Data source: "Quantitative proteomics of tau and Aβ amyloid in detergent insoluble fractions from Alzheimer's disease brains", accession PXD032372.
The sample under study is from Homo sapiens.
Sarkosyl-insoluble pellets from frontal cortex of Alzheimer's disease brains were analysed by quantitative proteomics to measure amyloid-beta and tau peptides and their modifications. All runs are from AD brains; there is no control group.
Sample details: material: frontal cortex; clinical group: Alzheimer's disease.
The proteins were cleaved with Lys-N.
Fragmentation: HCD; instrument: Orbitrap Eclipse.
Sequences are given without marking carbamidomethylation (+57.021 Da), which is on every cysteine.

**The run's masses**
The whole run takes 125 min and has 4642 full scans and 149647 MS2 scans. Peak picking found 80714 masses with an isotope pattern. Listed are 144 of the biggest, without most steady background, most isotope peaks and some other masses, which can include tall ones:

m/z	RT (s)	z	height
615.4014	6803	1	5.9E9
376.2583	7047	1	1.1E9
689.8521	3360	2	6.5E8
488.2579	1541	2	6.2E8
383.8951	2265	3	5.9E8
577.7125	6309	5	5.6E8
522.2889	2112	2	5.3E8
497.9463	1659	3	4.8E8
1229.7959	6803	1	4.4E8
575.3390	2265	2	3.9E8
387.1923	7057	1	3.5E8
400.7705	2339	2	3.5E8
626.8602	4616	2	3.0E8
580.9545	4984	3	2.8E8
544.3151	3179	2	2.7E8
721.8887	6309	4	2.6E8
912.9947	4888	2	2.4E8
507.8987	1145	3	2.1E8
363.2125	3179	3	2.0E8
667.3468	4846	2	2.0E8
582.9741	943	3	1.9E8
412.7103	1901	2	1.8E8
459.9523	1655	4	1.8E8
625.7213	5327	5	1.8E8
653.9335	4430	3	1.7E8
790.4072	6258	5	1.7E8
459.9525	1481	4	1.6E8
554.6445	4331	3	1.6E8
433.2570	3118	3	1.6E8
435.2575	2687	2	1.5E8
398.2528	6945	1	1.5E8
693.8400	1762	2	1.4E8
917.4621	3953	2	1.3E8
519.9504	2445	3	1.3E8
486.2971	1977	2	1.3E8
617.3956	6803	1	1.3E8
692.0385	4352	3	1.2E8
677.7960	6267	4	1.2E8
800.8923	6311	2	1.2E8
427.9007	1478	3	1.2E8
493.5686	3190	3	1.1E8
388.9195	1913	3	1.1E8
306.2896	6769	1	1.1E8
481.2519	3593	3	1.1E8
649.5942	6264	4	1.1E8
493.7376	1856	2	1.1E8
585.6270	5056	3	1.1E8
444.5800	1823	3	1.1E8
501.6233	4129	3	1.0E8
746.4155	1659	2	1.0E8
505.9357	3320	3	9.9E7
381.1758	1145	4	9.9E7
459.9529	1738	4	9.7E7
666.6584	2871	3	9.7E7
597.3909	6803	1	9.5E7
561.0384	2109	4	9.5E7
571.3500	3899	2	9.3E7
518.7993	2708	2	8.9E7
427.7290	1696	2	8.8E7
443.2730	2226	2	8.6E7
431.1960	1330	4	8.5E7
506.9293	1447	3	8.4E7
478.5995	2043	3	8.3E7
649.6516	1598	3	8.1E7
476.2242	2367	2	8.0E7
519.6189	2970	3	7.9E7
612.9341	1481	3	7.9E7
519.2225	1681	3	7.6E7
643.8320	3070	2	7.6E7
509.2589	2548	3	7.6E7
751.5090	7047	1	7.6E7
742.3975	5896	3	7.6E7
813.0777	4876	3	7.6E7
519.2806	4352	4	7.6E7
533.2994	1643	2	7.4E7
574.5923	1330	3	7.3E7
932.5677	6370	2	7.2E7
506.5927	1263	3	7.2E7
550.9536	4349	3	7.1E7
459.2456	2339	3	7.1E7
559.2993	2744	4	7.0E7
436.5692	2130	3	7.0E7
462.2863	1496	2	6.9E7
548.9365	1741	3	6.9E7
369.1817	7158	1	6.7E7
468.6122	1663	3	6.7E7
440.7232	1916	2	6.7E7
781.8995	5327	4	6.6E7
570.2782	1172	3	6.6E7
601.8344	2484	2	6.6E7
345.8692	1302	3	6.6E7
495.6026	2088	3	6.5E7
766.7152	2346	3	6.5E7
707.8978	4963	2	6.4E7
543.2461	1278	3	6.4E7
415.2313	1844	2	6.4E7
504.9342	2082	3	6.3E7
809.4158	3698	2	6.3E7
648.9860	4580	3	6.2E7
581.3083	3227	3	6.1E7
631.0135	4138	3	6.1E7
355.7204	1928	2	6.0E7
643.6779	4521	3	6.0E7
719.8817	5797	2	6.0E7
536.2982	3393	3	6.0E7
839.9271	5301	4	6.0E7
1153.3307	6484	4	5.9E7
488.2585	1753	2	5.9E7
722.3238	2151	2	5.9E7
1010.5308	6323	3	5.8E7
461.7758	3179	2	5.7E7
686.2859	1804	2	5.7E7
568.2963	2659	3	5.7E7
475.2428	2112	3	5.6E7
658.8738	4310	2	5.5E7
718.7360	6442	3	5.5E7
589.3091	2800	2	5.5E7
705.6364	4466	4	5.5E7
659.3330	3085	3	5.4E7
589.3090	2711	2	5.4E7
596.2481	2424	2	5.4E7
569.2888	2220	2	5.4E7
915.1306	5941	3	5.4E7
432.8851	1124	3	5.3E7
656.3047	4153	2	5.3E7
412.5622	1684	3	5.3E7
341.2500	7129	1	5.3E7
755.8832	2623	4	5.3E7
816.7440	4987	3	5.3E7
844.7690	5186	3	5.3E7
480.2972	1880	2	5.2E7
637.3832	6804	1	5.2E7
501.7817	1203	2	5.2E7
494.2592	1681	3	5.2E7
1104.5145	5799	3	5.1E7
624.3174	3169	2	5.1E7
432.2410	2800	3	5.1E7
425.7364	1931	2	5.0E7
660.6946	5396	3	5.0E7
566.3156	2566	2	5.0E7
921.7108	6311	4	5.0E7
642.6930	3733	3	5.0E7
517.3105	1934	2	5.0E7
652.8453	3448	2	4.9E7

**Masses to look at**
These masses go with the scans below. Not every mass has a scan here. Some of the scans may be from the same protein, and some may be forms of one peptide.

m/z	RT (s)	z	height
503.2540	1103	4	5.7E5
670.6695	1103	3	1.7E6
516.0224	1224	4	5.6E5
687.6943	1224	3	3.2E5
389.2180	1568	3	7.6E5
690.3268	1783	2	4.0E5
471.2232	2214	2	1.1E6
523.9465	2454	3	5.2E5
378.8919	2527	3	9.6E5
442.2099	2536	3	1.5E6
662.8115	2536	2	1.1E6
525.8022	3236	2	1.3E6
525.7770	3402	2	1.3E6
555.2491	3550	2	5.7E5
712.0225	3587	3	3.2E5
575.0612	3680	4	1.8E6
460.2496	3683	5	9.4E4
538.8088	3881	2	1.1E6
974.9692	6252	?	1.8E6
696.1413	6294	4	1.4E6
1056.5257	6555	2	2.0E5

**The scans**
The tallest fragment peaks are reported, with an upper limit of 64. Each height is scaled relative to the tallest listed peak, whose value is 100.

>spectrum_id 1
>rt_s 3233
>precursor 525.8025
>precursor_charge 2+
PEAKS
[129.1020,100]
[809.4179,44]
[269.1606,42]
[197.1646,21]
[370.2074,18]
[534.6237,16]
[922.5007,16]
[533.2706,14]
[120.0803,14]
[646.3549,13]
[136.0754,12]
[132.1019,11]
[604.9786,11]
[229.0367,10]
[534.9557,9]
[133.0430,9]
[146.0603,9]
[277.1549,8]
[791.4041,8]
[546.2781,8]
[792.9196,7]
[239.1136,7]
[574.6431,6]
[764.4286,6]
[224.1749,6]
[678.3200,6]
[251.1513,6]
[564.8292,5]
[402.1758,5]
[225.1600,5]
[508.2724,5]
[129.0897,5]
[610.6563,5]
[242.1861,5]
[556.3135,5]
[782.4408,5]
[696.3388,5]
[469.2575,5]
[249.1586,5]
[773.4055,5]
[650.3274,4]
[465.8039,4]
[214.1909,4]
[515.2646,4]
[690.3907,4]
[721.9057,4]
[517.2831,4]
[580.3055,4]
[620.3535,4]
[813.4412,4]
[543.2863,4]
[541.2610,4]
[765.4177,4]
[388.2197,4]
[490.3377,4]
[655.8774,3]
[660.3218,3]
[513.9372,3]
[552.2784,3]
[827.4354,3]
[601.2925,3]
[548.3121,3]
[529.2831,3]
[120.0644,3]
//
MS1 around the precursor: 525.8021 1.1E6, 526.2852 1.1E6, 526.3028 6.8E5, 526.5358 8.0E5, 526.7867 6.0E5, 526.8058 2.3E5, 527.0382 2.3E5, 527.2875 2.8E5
Best hit: KIYLYTHL, very strong
From: Uncharacterized protein KIAA0513 (KIAA0513, O60268)
Fragment annotation:
ion	m/z
y1	132.1019
y2	269.1606
y3	370.2074
y4	533.2706
y5	646.3549
y6	809.4179
y7	922.5007
b2	242.1861
b6	782.4408
y2-H2O	251.1513
y4-H2O	515.2646
y6-H2O	791.4041
b2-H2O	224.1749
b2-NH3	225.1600
b3-NH3	388.2197
b6-H2O	764.4286
b6-NH3	765.4177
a2	214.1909
precursor-NH3 2+	517.2831
int. YTH	402.1758
int. YLYT	541.2610
Imm-Y	136.0754

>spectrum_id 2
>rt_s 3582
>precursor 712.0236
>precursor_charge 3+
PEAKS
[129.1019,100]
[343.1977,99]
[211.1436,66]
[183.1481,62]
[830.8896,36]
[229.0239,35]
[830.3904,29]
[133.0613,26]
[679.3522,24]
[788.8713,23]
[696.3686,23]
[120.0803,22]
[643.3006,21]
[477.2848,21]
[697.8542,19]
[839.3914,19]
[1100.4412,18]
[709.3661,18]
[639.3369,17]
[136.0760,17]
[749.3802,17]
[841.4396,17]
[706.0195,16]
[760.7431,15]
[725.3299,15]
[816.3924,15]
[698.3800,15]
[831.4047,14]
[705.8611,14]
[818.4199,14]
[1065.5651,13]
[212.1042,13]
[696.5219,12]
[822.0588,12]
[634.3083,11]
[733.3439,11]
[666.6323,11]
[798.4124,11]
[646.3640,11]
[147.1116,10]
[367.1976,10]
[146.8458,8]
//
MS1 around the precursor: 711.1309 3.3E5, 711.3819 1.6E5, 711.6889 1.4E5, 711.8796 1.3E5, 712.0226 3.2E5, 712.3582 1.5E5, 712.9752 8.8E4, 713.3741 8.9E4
Best hit: KGYKPPDEGPSEYQTIPLN via the M+1 peak, strong
From: COP9 signalosome complex subunit 5 (COPS5, Q92905)
Fragment annotation:
ion	m/z
y1	133.0613
y3	343.1977
b4	477.2848
b12 2+	643.3006
b14 2+	788.8713
b15 2+	839.3914
b12-H2O 2+	634.3083
b15-H2O 2+	830.3904
b15-NH3 2+	830.8896
precursor-NH3 3+	706.0195
Imm-Y	136.0760

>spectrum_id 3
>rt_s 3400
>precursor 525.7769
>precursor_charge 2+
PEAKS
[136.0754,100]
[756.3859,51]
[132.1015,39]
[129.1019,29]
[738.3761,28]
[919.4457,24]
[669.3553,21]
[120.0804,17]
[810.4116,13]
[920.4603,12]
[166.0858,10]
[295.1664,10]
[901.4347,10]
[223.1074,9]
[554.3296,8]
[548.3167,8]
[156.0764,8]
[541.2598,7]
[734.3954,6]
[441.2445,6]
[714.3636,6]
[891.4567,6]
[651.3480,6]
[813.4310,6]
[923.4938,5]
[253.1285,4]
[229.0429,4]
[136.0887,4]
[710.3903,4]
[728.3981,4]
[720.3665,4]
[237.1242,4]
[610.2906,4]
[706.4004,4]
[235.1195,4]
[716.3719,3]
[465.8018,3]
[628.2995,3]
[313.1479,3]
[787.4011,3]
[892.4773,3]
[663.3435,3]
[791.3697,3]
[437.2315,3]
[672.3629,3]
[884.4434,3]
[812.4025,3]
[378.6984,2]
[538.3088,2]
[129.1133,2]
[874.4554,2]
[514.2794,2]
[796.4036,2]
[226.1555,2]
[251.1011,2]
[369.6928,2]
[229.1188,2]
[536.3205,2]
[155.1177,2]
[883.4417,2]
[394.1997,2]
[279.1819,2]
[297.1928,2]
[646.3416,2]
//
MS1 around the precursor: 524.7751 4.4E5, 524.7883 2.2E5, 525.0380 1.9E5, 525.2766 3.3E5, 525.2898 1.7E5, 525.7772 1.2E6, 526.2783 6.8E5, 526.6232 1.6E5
Best hit: KPAGSIDSYL, very strong
From: Uncharacterized protein KIAA0513 (KIAA0513, O60268)
Fragment annotation:
ion	m/z
y1	132.1015
y2	295.1664
b2	226.1555
b3	297.1928
b5	441.2445
b6	554.3296
b7	669.3553
b8	756.3859
b8 2+	378.6984
b9	919.4457
b3-H2O	279.1819
b6-H2O	536.3205
b7-H2O	651.3480
b8-H2O	738.3761
b8-H2O 2+	369.6928
b9-H2O	901.4347
a8	728.3981
a9	891.4567
int. SY-CO	223.1074
int. ID	229.1188
int. SY	251.1011
int. PAGS	313.1479
int. PAGSID	541.2598
Imm-Y	136.0754

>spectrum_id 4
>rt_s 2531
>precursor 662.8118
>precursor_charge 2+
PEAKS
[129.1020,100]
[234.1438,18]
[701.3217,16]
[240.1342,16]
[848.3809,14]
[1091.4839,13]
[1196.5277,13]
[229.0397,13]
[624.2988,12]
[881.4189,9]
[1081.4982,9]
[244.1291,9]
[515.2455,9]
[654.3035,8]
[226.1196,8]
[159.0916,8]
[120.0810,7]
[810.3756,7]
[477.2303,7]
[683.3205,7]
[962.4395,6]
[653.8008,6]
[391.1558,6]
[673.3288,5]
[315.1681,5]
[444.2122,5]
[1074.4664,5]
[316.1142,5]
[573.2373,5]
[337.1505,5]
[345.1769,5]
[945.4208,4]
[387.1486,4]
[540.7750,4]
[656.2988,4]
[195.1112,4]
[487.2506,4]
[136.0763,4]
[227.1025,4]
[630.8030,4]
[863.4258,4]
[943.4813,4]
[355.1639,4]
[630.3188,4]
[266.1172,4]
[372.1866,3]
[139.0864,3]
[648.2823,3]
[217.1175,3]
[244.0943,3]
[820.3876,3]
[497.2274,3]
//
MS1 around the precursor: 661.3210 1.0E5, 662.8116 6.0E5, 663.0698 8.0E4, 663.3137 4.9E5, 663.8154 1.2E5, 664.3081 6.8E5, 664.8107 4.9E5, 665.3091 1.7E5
Best hit: KDAEAWFNEKS, very strong
From: Keratin, type I cytoskeletal 10 (KRT10, P13645) (or a close relative), a common contaminant
Fragment annotation:
ion	m/z
y2	234.1438
y4	477.2303
y5	624.2988
y6	810.3756
y7	881.4189
y9	1081.4982
y10	1196.5277
b2	244.1291
b3	315.1681
b4	444.2122
b5	515.2455
b6	701.3217
b7	848.3809
b8	962.4395
b9	1091.4839
y2-NH3	217.1175
y3-H2O	345.1769
b2-H2O	226.1196
b2-NH3	227.1025
b5-H2O	497.2274
b6-H2O	683.3205
b8-NH3	945.4208
b9-NH3	1074.4664
a5	487.2506
a6	673.3288
precursor-H2O 2+	653.8008
precursor-NH3 2+	654.3035
int. NE	244.0943
int. DAE	316.1142
int. NEK	372.1866
int. DAEA	387.1486
Imm-F	120.0810
Imm-W	159.0916

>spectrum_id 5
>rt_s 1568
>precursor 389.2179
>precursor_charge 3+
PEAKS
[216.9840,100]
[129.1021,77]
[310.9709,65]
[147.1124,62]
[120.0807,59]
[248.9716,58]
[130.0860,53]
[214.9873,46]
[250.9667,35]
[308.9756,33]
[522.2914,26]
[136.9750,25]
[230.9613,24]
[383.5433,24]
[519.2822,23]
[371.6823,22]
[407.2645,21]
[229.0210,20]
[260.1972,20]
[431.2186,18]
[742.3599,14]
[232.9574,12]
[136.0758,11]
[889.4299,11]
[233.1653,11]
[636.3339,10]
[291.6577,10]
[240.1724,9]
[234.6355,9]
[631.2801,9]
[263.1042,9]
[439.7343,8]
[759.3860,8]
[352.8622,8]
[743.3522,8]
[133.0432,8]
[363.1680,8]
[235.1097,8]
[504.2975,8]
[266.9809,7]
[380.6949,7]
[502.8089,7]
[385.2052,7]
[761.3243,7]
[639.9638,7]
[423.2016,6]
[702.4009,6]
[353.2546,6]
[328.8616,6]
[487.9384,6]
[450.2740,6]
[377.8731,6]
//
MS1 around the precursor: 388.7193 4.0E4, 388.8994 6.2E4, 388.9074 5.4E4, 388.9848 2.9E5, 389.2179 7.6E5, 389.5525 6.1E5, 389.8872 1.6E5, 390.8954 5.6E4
Best hit: KKLCNDFLK, very strong
From: Uncharacterized protein KIAA0513 (KIAA0513, O60268)
Fragment annotation:
ion	m/z
y1	147.1124
y2	260.1972
y3	407.2645
y4	522.2914
y5	636.3339
b2 2+	129.1021
b6	759.3860
y1-NH3	130.0860
b2-NH3	240.1724
b3-NH3	353.2546
b6-NH3	742.3599
b6-NH3 2+	371.6823
b7-NH3	889.4299
precursor-NH3 3+	383.5433
int. DF-CO	235.1097
int. DF	263.1042
Imm-F	120.0807
Imm-C(cam)	133.0432

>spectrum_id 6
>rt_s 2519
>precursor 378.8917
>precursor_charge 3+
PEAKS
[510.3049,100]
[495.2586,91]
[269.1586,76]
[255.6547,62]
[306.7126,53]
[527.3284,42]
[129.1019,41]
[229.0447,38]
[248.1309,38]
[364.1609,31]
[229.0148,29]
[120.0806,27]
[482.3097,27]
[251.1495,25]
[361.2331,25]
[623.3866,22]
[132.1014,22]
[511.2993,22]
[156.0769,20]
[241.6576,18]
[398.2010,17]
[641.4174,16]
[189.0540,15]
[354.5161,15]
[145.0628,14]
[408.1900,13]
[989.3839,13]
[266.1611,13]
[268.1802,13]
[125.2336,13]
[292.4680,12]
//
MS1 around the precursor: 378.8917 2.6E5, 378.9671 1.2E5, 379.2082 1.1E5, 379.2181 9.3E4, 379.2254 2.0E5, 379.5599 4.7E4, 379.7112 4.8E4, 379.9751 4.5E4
Best hit: KRLELPEHL, very strong
From: Riboflavin kinase (RFK, Q969G6)
Fragment annotation:
ion	m/z
y1	132.1014
y2	269.1586
y3	398.2010
y4	495.2586
y4 2+	248.1309
b4	527.3284
y2-H2O	251.1495
b4-NH3	510.3049
b4-NH3 2+	255.6547
b5-NH3	623.3866
int. PEH	364.1609

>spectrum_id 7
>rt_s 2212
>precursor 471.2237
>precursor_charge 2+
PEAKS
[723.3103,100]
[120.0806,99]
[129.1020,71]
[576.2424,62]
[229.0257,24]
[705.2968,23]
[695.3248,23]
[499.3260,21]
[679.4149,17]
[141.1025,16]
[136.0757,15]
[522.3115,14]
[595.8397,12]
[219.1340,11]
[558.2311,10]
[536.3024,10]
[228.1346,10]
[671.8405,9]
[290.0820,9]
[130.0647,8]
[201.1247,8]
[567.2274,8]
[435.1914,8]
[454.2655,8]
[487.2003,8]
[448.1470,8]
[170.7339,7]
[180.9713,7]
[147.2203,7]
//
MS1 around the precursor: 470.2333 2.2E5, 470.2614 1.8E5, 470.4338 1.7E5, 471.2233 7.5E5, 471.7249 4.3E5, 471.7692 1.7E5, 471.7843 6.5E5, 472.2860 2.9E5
Best hit: KCESAFLS, strong
From: Large ribosomal subunit protein eL24 (RPL24, P83731)
Fragment annotation:
ion	m/z
y2	219.1340
b5	576.2424
b6	723.3103
y2-H2O	201.1247
b4-H2O	487.2003
b5-H2O	558.2311
b6-H2O	705.2968
int. CE	290.0820
int. CESA	448.1470
Imm-F	120.0806

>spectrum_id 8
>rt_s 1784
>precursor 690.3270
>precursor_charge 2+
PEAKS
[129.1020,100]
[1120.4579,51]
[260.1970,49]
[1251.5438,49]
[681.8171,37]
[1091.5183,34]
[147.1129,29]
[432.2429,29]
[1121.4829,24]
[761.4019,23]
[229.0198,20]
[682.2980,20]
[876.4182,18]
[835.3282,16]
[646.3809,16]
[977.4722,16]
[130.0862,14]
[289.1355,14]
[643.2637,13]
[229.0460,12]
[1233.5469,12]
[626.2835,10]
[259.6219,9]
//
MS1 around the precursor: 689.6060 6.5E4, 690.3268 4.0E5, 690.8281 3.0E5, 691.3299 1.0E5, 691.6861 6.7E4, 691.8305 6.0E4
Best hit: KCNTDDTIGDLK, very strong
From: Ubiquitin-like protein 5 (UBL5, Q9BZL1)
Fragment annotation:
ion	m/z
y1	147.1129
y2	260.1970
y4	432.2429
y6	646.3809
y7	761.4019
y8	876.4182
y9	977.4722
y10	1091.5183
y11	1251.5438
y11 2+	626.2835
b2	289.1355
b7	835.3282
b10	1120.4579
b11	1233.5469
y1-H2O	129.1020
y1-NH3	130.0862
precursor-NH3 2+	681.8171

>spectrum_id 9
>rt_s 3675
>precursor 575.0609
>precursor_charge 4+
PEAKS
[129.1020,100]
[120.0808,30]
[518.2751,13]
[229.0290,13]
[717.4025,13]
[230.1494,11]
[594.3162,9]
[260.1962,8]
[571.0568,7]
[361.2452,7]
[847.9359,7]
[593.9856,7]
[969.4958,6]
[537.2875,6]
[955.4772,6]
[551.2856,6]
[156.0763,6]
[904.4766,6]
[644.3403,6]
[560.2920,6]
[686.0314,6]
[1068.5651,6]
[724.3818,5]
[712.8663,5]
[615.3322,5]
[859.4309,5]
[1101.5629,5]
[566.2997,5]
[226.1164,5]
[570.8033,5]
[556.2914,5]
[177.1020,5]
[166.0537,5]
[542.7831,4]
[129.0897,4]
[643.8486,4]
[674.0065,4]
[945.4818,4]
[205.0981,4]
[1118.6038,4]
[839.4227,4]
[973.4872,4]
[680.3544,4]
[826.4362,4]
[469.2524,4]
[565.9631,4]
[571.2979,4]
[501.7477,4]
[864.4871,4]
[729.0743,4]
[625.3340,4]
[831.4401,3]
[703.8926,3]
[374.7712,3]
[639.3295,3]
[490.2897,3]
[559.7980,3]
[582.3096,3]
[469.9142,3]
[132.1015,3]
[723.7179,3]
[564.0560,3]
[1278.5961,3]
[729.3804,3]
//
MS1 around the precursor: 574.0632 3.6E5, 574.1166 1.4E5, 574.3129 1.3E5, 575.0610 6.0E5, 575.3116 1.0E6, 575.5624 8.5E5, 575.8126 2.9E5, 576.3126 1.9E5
Best hit: KNTSARTENVKGFFGGLETKL, very strong
From: Uncharacterized protein KIAA0513 (KIAA0513, O60268)
Fragment annotation:
ion	m/z
y1	132.1015
y2	260.1962
y3	361.2452
y4	490.2897
y7	717.4025
y8	864.4871
y10	1068.5651
y20 3+	723.7179
b9 2+	501.7477
b10	1101.5629
b10 2+	551.2856
b11 2+	615.3322
b12 2+	643.8486
b16 2+	847.9359
b17 2+	904.4766
b2-NH3	226.1164
b10-NH3 2+	542.7831
b16-NH3 2+	839.4227
precursor-NH3 4+	570.8033
Imm-F	120.0808
precursor-NH3 4+ 13C	571.0568

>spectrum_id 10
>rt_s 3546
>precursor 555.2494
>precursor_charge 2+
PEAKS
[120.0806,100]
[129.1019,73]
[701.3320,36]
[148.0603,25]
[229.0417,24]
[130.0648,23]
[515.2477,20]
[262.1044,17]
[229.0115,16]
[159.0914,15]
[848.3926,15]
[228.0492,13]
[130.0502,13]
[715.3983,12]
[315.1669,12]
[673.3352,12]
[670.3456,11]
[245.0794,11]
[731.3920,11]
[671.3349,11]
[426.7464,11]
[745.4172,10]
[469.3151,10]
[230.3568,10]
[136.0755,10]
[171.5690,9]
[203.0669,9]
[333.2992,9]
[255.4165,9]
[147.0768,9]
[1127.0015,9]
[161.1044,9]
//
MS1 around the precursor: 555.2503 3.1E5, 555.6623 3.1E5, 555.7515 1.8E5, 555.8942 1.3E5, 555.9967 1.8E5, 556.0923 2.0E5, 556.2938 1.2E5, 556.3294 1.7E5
Against scan 4, the neutral mass is about 215.12 Da lighter. Recurring here: scan 4's b3, b5, b6 and b7. Shifted by that mass: that scan's y4 to 262.1044 (y2 here).
Best hit: KDAEAWFNE, very strong
From: Keratin, type I cytoskeletal 10 (KRT10, P13645) (or a close relative), a common contaminant
Fragment annotation:
ion	m/z
y1	148.0603
y2	262.1044
b3	315.1669
b5	515.2477
b6	701.3320
b7	848.3926
y1-H2O	130.0502
y2-NH3	245.0794
a6	673.3352
Imm-F	120.0806
Imm-W	159.0914

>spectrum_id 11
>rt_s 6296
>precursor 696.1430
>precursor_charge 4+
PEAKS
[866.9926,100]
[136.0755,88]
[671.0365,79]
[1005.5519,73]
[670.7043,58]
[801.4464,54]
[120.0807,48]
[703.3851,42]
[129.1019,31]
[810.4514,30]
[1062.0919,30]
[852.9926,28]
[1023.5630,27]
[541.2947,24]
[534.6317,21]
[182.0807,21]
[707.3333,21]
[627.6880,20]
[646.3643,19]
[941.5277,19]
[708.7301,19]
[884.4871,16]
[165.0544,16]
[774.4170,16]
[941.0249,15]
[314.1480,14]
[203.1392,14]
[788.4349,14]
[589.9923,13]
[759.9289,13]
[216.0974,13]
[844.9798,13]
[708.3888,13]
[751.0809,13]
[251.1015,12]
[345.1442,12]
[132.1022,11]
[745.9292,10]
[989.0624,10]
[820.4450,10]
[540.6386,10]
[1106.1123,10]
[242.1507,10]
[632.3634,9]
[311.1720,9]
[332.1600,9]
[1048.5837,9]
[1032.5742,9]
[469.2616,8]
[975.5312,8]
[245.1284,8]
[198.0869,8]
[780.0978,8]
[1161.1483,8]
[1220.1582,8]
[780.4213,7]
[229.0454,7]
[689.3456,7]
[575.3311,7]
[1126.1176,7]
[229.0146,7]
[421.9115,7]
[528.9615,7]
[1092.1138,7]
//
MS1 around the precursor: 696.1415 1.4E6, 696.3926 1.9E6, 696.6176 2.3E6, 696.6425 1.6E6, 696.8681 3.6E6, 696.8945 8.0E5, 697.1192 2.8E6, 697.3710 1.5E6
Best hit: KSEITELRRNVQALEIELQSQLAL, strong
From: Keratin, type I cytoskeletal 10 (KRT10, P13645) (or a close relative), a common contaminant
Fragment annotation:
ion	m/z
y1	132.1022
y2	203.1392
b7	801.4464
b15 2+	884.4871
b15 3+	589.9923
b16 2+	941.0249
b16 3+	627.6880
b17 2+	1005.5519
b17 3+	670.7043
b18 2+	1062.0919
b18 3+	708.3888
b19 2+	1126.1176
b19 3+	751.0809
b20 3+	780.0978
b5-H2O	541.2947
b17 3+ 13C	671.0365
b16 2+ 13C	941.5277

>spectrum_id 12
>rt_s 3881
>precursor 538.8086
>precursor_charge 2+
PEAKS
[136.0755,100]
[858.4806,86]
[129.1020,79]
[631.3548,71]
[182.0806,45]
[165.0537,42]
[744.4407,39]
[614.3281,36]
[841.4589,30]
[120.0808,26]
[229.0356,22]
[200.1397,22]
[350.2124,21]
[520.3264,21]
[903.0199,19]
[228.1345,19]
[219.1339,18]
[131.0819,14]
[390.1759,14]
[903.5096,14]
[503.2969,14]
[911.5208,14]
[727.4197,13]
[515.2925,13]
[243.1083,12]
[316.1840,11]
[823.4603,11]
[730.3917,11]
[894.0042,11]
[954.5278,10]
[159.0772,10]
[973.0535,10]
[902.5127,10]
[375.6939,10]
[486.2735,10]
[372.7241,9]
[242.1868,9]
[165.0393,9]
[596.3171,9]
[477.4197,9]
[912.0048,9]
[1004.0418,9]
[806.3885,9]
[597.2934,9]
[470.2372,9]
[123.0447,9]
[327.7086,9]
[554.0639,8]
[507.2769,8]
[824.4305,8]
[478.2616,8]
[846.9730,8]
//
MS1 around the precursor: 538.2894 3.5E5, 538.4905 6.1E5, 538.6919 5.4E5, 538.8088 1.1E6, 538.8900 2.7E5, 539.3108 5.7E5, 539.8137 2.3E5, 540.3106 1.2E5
Best hit: KLFNQINIS, very strong
From: COP9 signalosome complex subunit 5 (COPS5, Q92905)
Fragment annotation:
ion	m/z
y2	219.1339
b2	242.1868
b4	503.2969
b5	631.3548
b5 2+	316.1840
b6	744.4407
b6 2+	372.7241
b7	858.4806
b4-NH3	486.2735
b5-NH3	614.3281
b6-NH3	727.4197
b7-NH3	841.4589
int. FNQ	390.1759
int. NQIN	470.2372
Imm-F	120.0808

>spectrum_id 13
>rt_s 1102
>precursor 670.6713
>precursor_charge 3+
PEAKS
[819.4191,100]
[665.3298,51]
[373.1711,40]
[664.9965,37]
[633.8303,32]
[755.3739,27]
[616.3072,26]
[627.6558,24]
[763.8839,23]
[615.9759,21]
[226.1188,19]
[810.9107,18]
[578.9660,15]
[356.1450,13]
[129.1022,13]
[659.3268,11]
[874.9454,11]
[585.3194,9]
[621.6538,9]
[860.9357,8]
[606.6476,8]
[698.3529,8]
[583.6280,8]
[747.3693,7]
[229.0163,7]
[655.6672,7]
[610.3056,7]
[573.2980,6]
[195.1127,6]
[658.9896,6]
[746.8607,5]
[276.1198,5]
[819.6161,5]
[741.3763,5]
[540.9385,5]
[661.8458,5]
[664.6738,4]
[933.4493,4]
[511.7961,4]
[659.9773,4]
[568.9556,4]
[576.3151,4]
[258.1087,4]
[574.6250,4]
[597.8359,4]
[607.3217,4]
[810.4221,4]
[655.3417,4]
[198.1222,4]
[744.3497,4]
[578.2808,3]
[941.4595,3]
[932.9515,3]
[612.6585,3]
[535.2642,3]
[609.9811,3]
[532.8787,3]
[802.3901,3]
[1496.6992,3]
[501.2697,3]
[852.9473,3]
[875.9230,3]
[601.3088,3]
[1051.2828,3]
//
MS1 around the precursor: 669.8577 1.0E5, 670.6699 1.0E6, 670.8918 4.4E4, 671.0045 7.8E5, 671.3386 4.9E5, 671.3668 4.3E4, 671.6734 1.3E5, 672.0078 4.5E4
Best hit: KGPLARRNEEDENKPQE, very strong
From: Uncharacterized protein KIAA0513 (KIAA0513, O60268)
Fragment annotation:
ion	m/z
y2	276.1198
y3	373.1711
y4	501.2697
y6	744.3497
y16 2+	941.4595
b9 2+	511.7961
b10 2+	576.3151
b11 2+	633.8303
b12 2+	698.3529
b13 2+	755.3739
b14 2+	819.4191
y2-H2O	258.1087
y3-NH3	356.1450
y16-NH3 2+	932.9515
b13-NH3 2+	746.8607
b14-H2O 2+	810.4221
b14-NH3 2+	810.9107
precursor-H2O 3+	664.6738
precursor-NH3 3+	664.9965
int. PQ-CO	198.1222
int. PQ	226.1188
precursor-NH3 3+ 13C	665.3298
b13-NH3 2+ 13C	747.3693
y16-NH3 2+ 13C	933.4493

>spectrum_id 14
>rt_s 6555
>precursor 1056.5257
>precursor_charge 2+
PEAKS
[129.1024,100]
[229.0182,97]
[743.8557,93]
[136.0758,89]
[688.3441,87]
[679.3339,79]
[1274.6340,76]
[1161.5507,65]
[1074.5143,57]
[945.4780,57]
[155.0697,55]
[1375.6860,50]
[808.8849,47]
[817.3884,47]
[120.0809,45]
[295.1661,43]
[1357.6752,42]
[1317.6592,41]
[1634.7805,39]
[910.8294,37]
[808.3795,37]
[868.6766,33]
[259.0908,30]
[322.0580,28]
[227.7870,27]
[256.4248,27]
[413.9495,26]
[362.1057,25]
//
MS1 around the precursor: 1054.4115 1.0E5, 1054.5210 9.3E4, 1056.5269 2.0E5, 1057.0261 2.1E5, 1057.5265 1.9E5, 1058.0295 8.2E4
Best hit: KADLEM[+15.9949]QIESLTEELAYL, strong
From: Keratin, type I cytoskeletal 10 (KRT10, P13645) (or a close relative), a common contaminant
Fragment annotation:
ion	m/z
y2	295.1661
b8	945.4780
b9	1074.5143
b10	1161.5507
b11	1274.6340
b12	1375.6860
b12 2+	688.3441
b14 2+	817.3884
b12-H2O	1357.6752
b12-H2O 2+	679.3339
b13-H2O 2+	743.8557
b14-H2O 2+	808.3795
Imm-Y	136.0758
b14-H2O 2+ 13C	808.8849

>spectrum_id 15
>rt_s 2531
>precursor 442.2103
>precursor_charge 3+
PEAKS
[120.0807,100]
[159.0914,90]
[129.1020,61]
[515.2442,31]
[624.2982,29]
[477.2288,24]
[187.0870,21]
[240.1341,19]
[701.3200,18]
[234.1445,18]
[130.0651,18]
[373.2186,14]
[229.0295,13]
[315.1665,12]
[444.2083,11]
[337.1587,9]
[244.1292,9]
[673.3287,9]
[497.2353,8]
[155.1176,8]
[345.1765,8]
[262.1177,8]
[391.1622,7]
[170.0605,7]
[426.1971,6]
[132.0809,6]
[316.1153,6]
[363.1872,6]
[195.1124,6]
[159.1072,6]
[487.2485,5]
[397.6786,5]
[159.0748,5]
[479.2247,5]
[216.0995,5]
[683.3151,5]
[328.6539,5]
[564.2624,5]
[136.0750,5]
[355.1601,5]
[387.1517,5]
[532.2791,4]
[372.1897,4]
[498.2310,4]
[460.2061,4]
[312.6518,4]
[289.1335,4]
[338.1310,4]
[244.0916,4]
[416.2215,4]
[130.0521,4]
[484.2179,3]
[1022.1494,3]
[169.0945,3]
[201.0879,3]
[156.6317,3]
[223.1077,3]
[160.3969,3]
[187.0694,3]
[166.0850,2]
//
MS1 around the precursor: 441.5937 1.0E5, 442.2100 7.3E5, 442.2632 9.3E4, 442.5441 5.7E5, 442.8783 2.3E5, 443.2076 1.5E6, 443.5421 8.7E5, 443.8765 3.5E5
The same neutral mass as scan 4, in a different charge state and at about the same time. Shared peaks include that scan's b2, b3, b4, b5, b6, y2, y4 and y5.
Best hit: KDAEAWFNEKS, very strong
From: Keratin, type I cytoskeletal 10 (KRT10, P13645) (or a close relative), a common contaminant
Fragment annotation:
ion	m/z
y2	234.1445
y3	363.1872
y4	477.2288
y5	624.2982
y5 2+	312.6518
b2	244.1292
b3	315.1665
b4	444.2083
b5	515.2442
b6	701.3200
y3-H2O	345.1765
y4-NH3	460.2061
b4-H2O	426.1971
b5-H2O	497.2353
b6-H2O	683.3151
a5	487.2485
a6	673.3287
int. DA-CO	159.0748
int. DA	187.0694
int. AE	201.0879
int. NE-CO	216.0995
int. NE	244.0916
int. FN	262.1177
int. DAE	316.1153
int. NEK	372.1897
int. DAEA	387.1517
int. FNE	391.1622
Imm-F	120.0807
Imm-W	159.0914

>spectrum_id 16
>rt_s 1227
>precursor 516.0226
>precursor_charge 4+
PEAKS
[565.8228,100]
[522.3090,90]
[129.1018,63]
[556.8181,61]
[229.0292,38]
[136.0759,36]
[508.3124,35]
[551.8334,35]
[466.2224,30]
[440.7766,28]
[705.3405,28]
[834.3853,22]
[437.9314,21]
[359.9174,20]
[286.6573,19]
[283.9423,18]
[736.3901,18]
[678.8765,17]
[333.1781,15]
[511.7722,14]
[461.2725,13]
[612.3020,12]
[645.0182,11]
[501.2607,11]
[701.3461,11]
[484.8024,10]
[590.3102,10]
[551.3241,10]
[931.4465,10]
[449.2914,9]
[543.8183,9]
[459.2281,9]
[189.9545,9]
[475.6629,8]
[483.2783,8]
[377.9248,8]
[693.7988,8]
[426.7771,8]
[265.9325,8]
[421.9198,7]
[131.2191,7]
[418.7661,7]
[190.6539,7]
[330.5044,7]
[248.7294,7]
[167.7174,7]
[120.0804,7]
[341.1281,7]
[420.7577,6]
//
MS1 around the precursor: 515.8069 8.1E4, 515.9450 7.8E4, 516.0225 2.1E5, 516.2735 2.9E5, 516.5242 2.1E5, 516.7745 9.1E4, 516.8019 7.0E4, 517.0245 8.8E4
Best hit: KRPRAVTAYSPEDEKKGE, strong
From: Uncharacterized protein KIAA0513 (KIAA0513, O60268)
Fragment annotation:
ion	m/z
y3	333.1781
y4	461.2725
y5	590.3102
y6	705.3405
y7	834.3853
y8	931.4465
y8 2+	466.2224
b8 2+	440.7766
b9 2+	522.3090
b10 2+	565.8228
b12 2+	678.8765
b13 2+	736.3901
y5-H2O 2+	286.6573
b10-H2O 2+	556.8181
precursor-NH3 4+	511.7722
Imm-Y	136.0759

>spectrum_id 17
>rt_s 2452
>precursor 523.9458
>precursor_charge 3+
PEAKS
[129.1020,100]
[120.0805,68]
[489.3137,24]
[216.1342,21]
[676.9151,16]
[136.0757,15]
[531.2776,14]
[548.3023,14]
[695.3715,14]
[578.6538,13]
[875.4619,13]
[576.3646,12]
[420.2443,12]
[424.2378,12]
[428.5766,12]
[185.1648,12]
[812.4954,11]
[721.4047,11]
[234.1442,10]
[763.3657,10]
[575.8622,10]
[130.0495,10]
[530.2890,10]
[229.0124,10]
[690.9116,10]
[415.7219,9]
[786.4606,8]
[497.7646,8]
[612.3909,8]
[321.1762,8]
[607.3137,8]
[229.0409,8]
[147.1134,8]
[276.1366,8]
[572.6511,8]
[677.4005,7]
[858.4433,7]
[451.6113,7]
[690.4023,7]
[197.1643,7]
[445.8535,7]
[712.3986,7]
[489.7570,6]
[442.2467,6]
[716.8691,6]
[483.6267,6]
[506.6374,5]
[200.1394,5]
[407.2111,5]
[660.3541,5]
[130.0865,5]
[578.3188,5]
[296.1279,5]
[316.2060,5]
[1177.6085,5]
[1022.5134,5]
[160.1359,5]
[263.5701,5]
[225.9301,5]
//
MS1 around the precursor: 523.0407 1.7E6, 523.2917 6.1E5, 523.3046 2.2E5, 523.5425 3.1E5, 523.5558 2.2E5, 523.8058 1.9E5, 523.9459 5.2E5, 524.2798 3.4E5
Best hit: KIKEDNFFQVSKS, strong
From: Riboflavin kinase (RFK, Q969G6)
Fragment annotation:
ion	m/z
y2	234.1442
y3	321.1762
y4	420.2443
y5	548.3023
y6	695.3715
b7	875.4619
y2-H2O	216.1342
y5-H2O	530.2890
y5-NH3	531.2776
Imm-F	120.0805

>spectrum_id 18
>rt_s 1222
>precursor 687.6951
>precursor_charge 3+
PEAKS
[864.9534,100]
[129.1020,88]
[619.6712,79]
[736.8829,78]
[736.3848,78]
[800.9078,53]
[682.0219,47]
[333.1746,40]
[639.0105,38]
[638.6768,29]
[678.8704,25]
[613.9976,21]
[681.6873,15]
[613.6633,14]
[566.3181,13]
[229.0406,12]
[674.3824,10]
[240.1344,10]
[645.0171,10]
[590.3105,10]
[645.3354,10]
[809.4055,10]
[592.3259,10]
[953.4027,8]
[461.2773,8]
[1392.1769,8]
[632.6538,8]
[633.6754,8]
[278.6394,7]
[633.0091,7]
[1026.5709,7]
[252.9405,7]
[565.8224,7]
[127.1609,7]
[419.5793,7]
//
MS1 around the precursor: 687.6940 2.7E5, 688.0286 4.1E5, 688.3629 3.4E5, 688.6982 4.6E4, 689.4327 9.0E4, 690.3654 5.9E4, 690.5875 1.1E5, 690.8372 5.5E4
The same neutral mass as scan 16, at another charge and at about the same time. Shared peaks include scan 16's b10 2+, b12 2+, b13 2+, y3, y4 and y5.
Best hit: KRPRAVTAYSPEDEKKGE, strong
From: Uncharacterized protein KIAA0513 (KIAA0513, O60268)
Fragment annotation:
ion	m/z
y3	333.1746
y4	461.2773
y5	590.3105
b10 2+	565.8224
b12 2+	678.8704
b13 2+	736.3848
b14 2+	800.9078
b15 2+	864.9534
b9-NH3	1026.5709
precursor-H2O 3+	681.6873
precursor-NH3 3+	682.0219
b13 2+ 13C	736.8829

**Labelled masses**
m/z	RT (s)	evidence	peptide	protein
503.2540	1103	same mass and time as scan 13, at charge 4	KGPLARRNEEDENKPQE	KIAA0513
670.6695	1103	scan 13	KGPLARRNEEDENKPQE	KIAA0513
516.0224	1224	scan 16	KRPRAVTAYSPEDEKKGE	KIAA0513
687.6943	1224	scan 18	KRPRAVTAYSPEDEKKGE	KIAA0513
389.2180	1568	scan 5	KKLCNDFLK	KIAA0513
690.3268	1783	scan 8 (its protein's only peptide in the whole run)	KCNTDDTIGDLK	UBL5 (rests on one peptide)
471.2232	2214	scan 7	KCESAFLS	RPL24
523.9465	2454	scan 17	KIKEDNFFQVSKS	RFK
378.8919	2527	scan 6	KRLELPEHL	RFK
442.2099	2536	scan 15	KDAEAWFNEKS	KRT10 (or a close relative), a contaminant
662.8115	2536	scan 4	KDAEAWFNEKS	KRT10 (or a close relative), a contaminant
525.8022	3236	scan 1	KIYLYTHL	KIAA0513
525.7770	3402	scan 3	KPAGSIDSYL	KIAA0513
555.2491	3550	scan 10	KDAEAWFNE	KRT10 (or a close relative), a contaminant
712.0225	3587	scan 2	KGYKPPDEGPSEYQTIPLN via the M+1 peak	COPS5
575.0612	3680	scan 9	KNTSARTENVKGFFGGLETKL	KIAA0513
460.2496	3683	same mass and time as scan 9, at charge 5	KNTSARTENVKGFFGGLETKL	KIAA0513
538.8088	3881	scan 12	KLFNQINIS	COPS5
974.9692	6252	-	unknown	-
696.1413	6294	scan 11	KSEITELRRNVQALEIELQSQLAL	KRT10 (or a close relative), a contaminant
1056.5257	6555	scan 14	KADLEM[+15.9949]QIESLTEELAYL	KRT10 (or a close relative), a contaminant

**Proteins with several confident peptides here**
- Scans 1, 3, 5, 9, 13, 16 and 18: 6 peptides of Uncharacterized protein KIAA0513 (KIAA0513, O60268). These scans cover residues 204-213, 232-295 and 377-385 of its 411 residues.
- Scans 2 and 12: 2 peptides of COP9 signalosome complex subunit 5 (COPS5, Q92905). These scans cover residues 191-209 and 326-334 of its 334 residues.
- Scans 4, 10, 11, 14 and 15: 4 peptides of Keratin, type I cytoskeletal 10 (KRT10, P13645), a common contaminant. These scans cover residues 266-283, 334-344 and 362-385 of its 584 residues. 2 of the peptides could also come from a close relative.
- Scans 6 and 17: 2 peptides of Riboflavin kinase (RFK, Q969G6). These scans cover residues 128-149 of its 155 residues.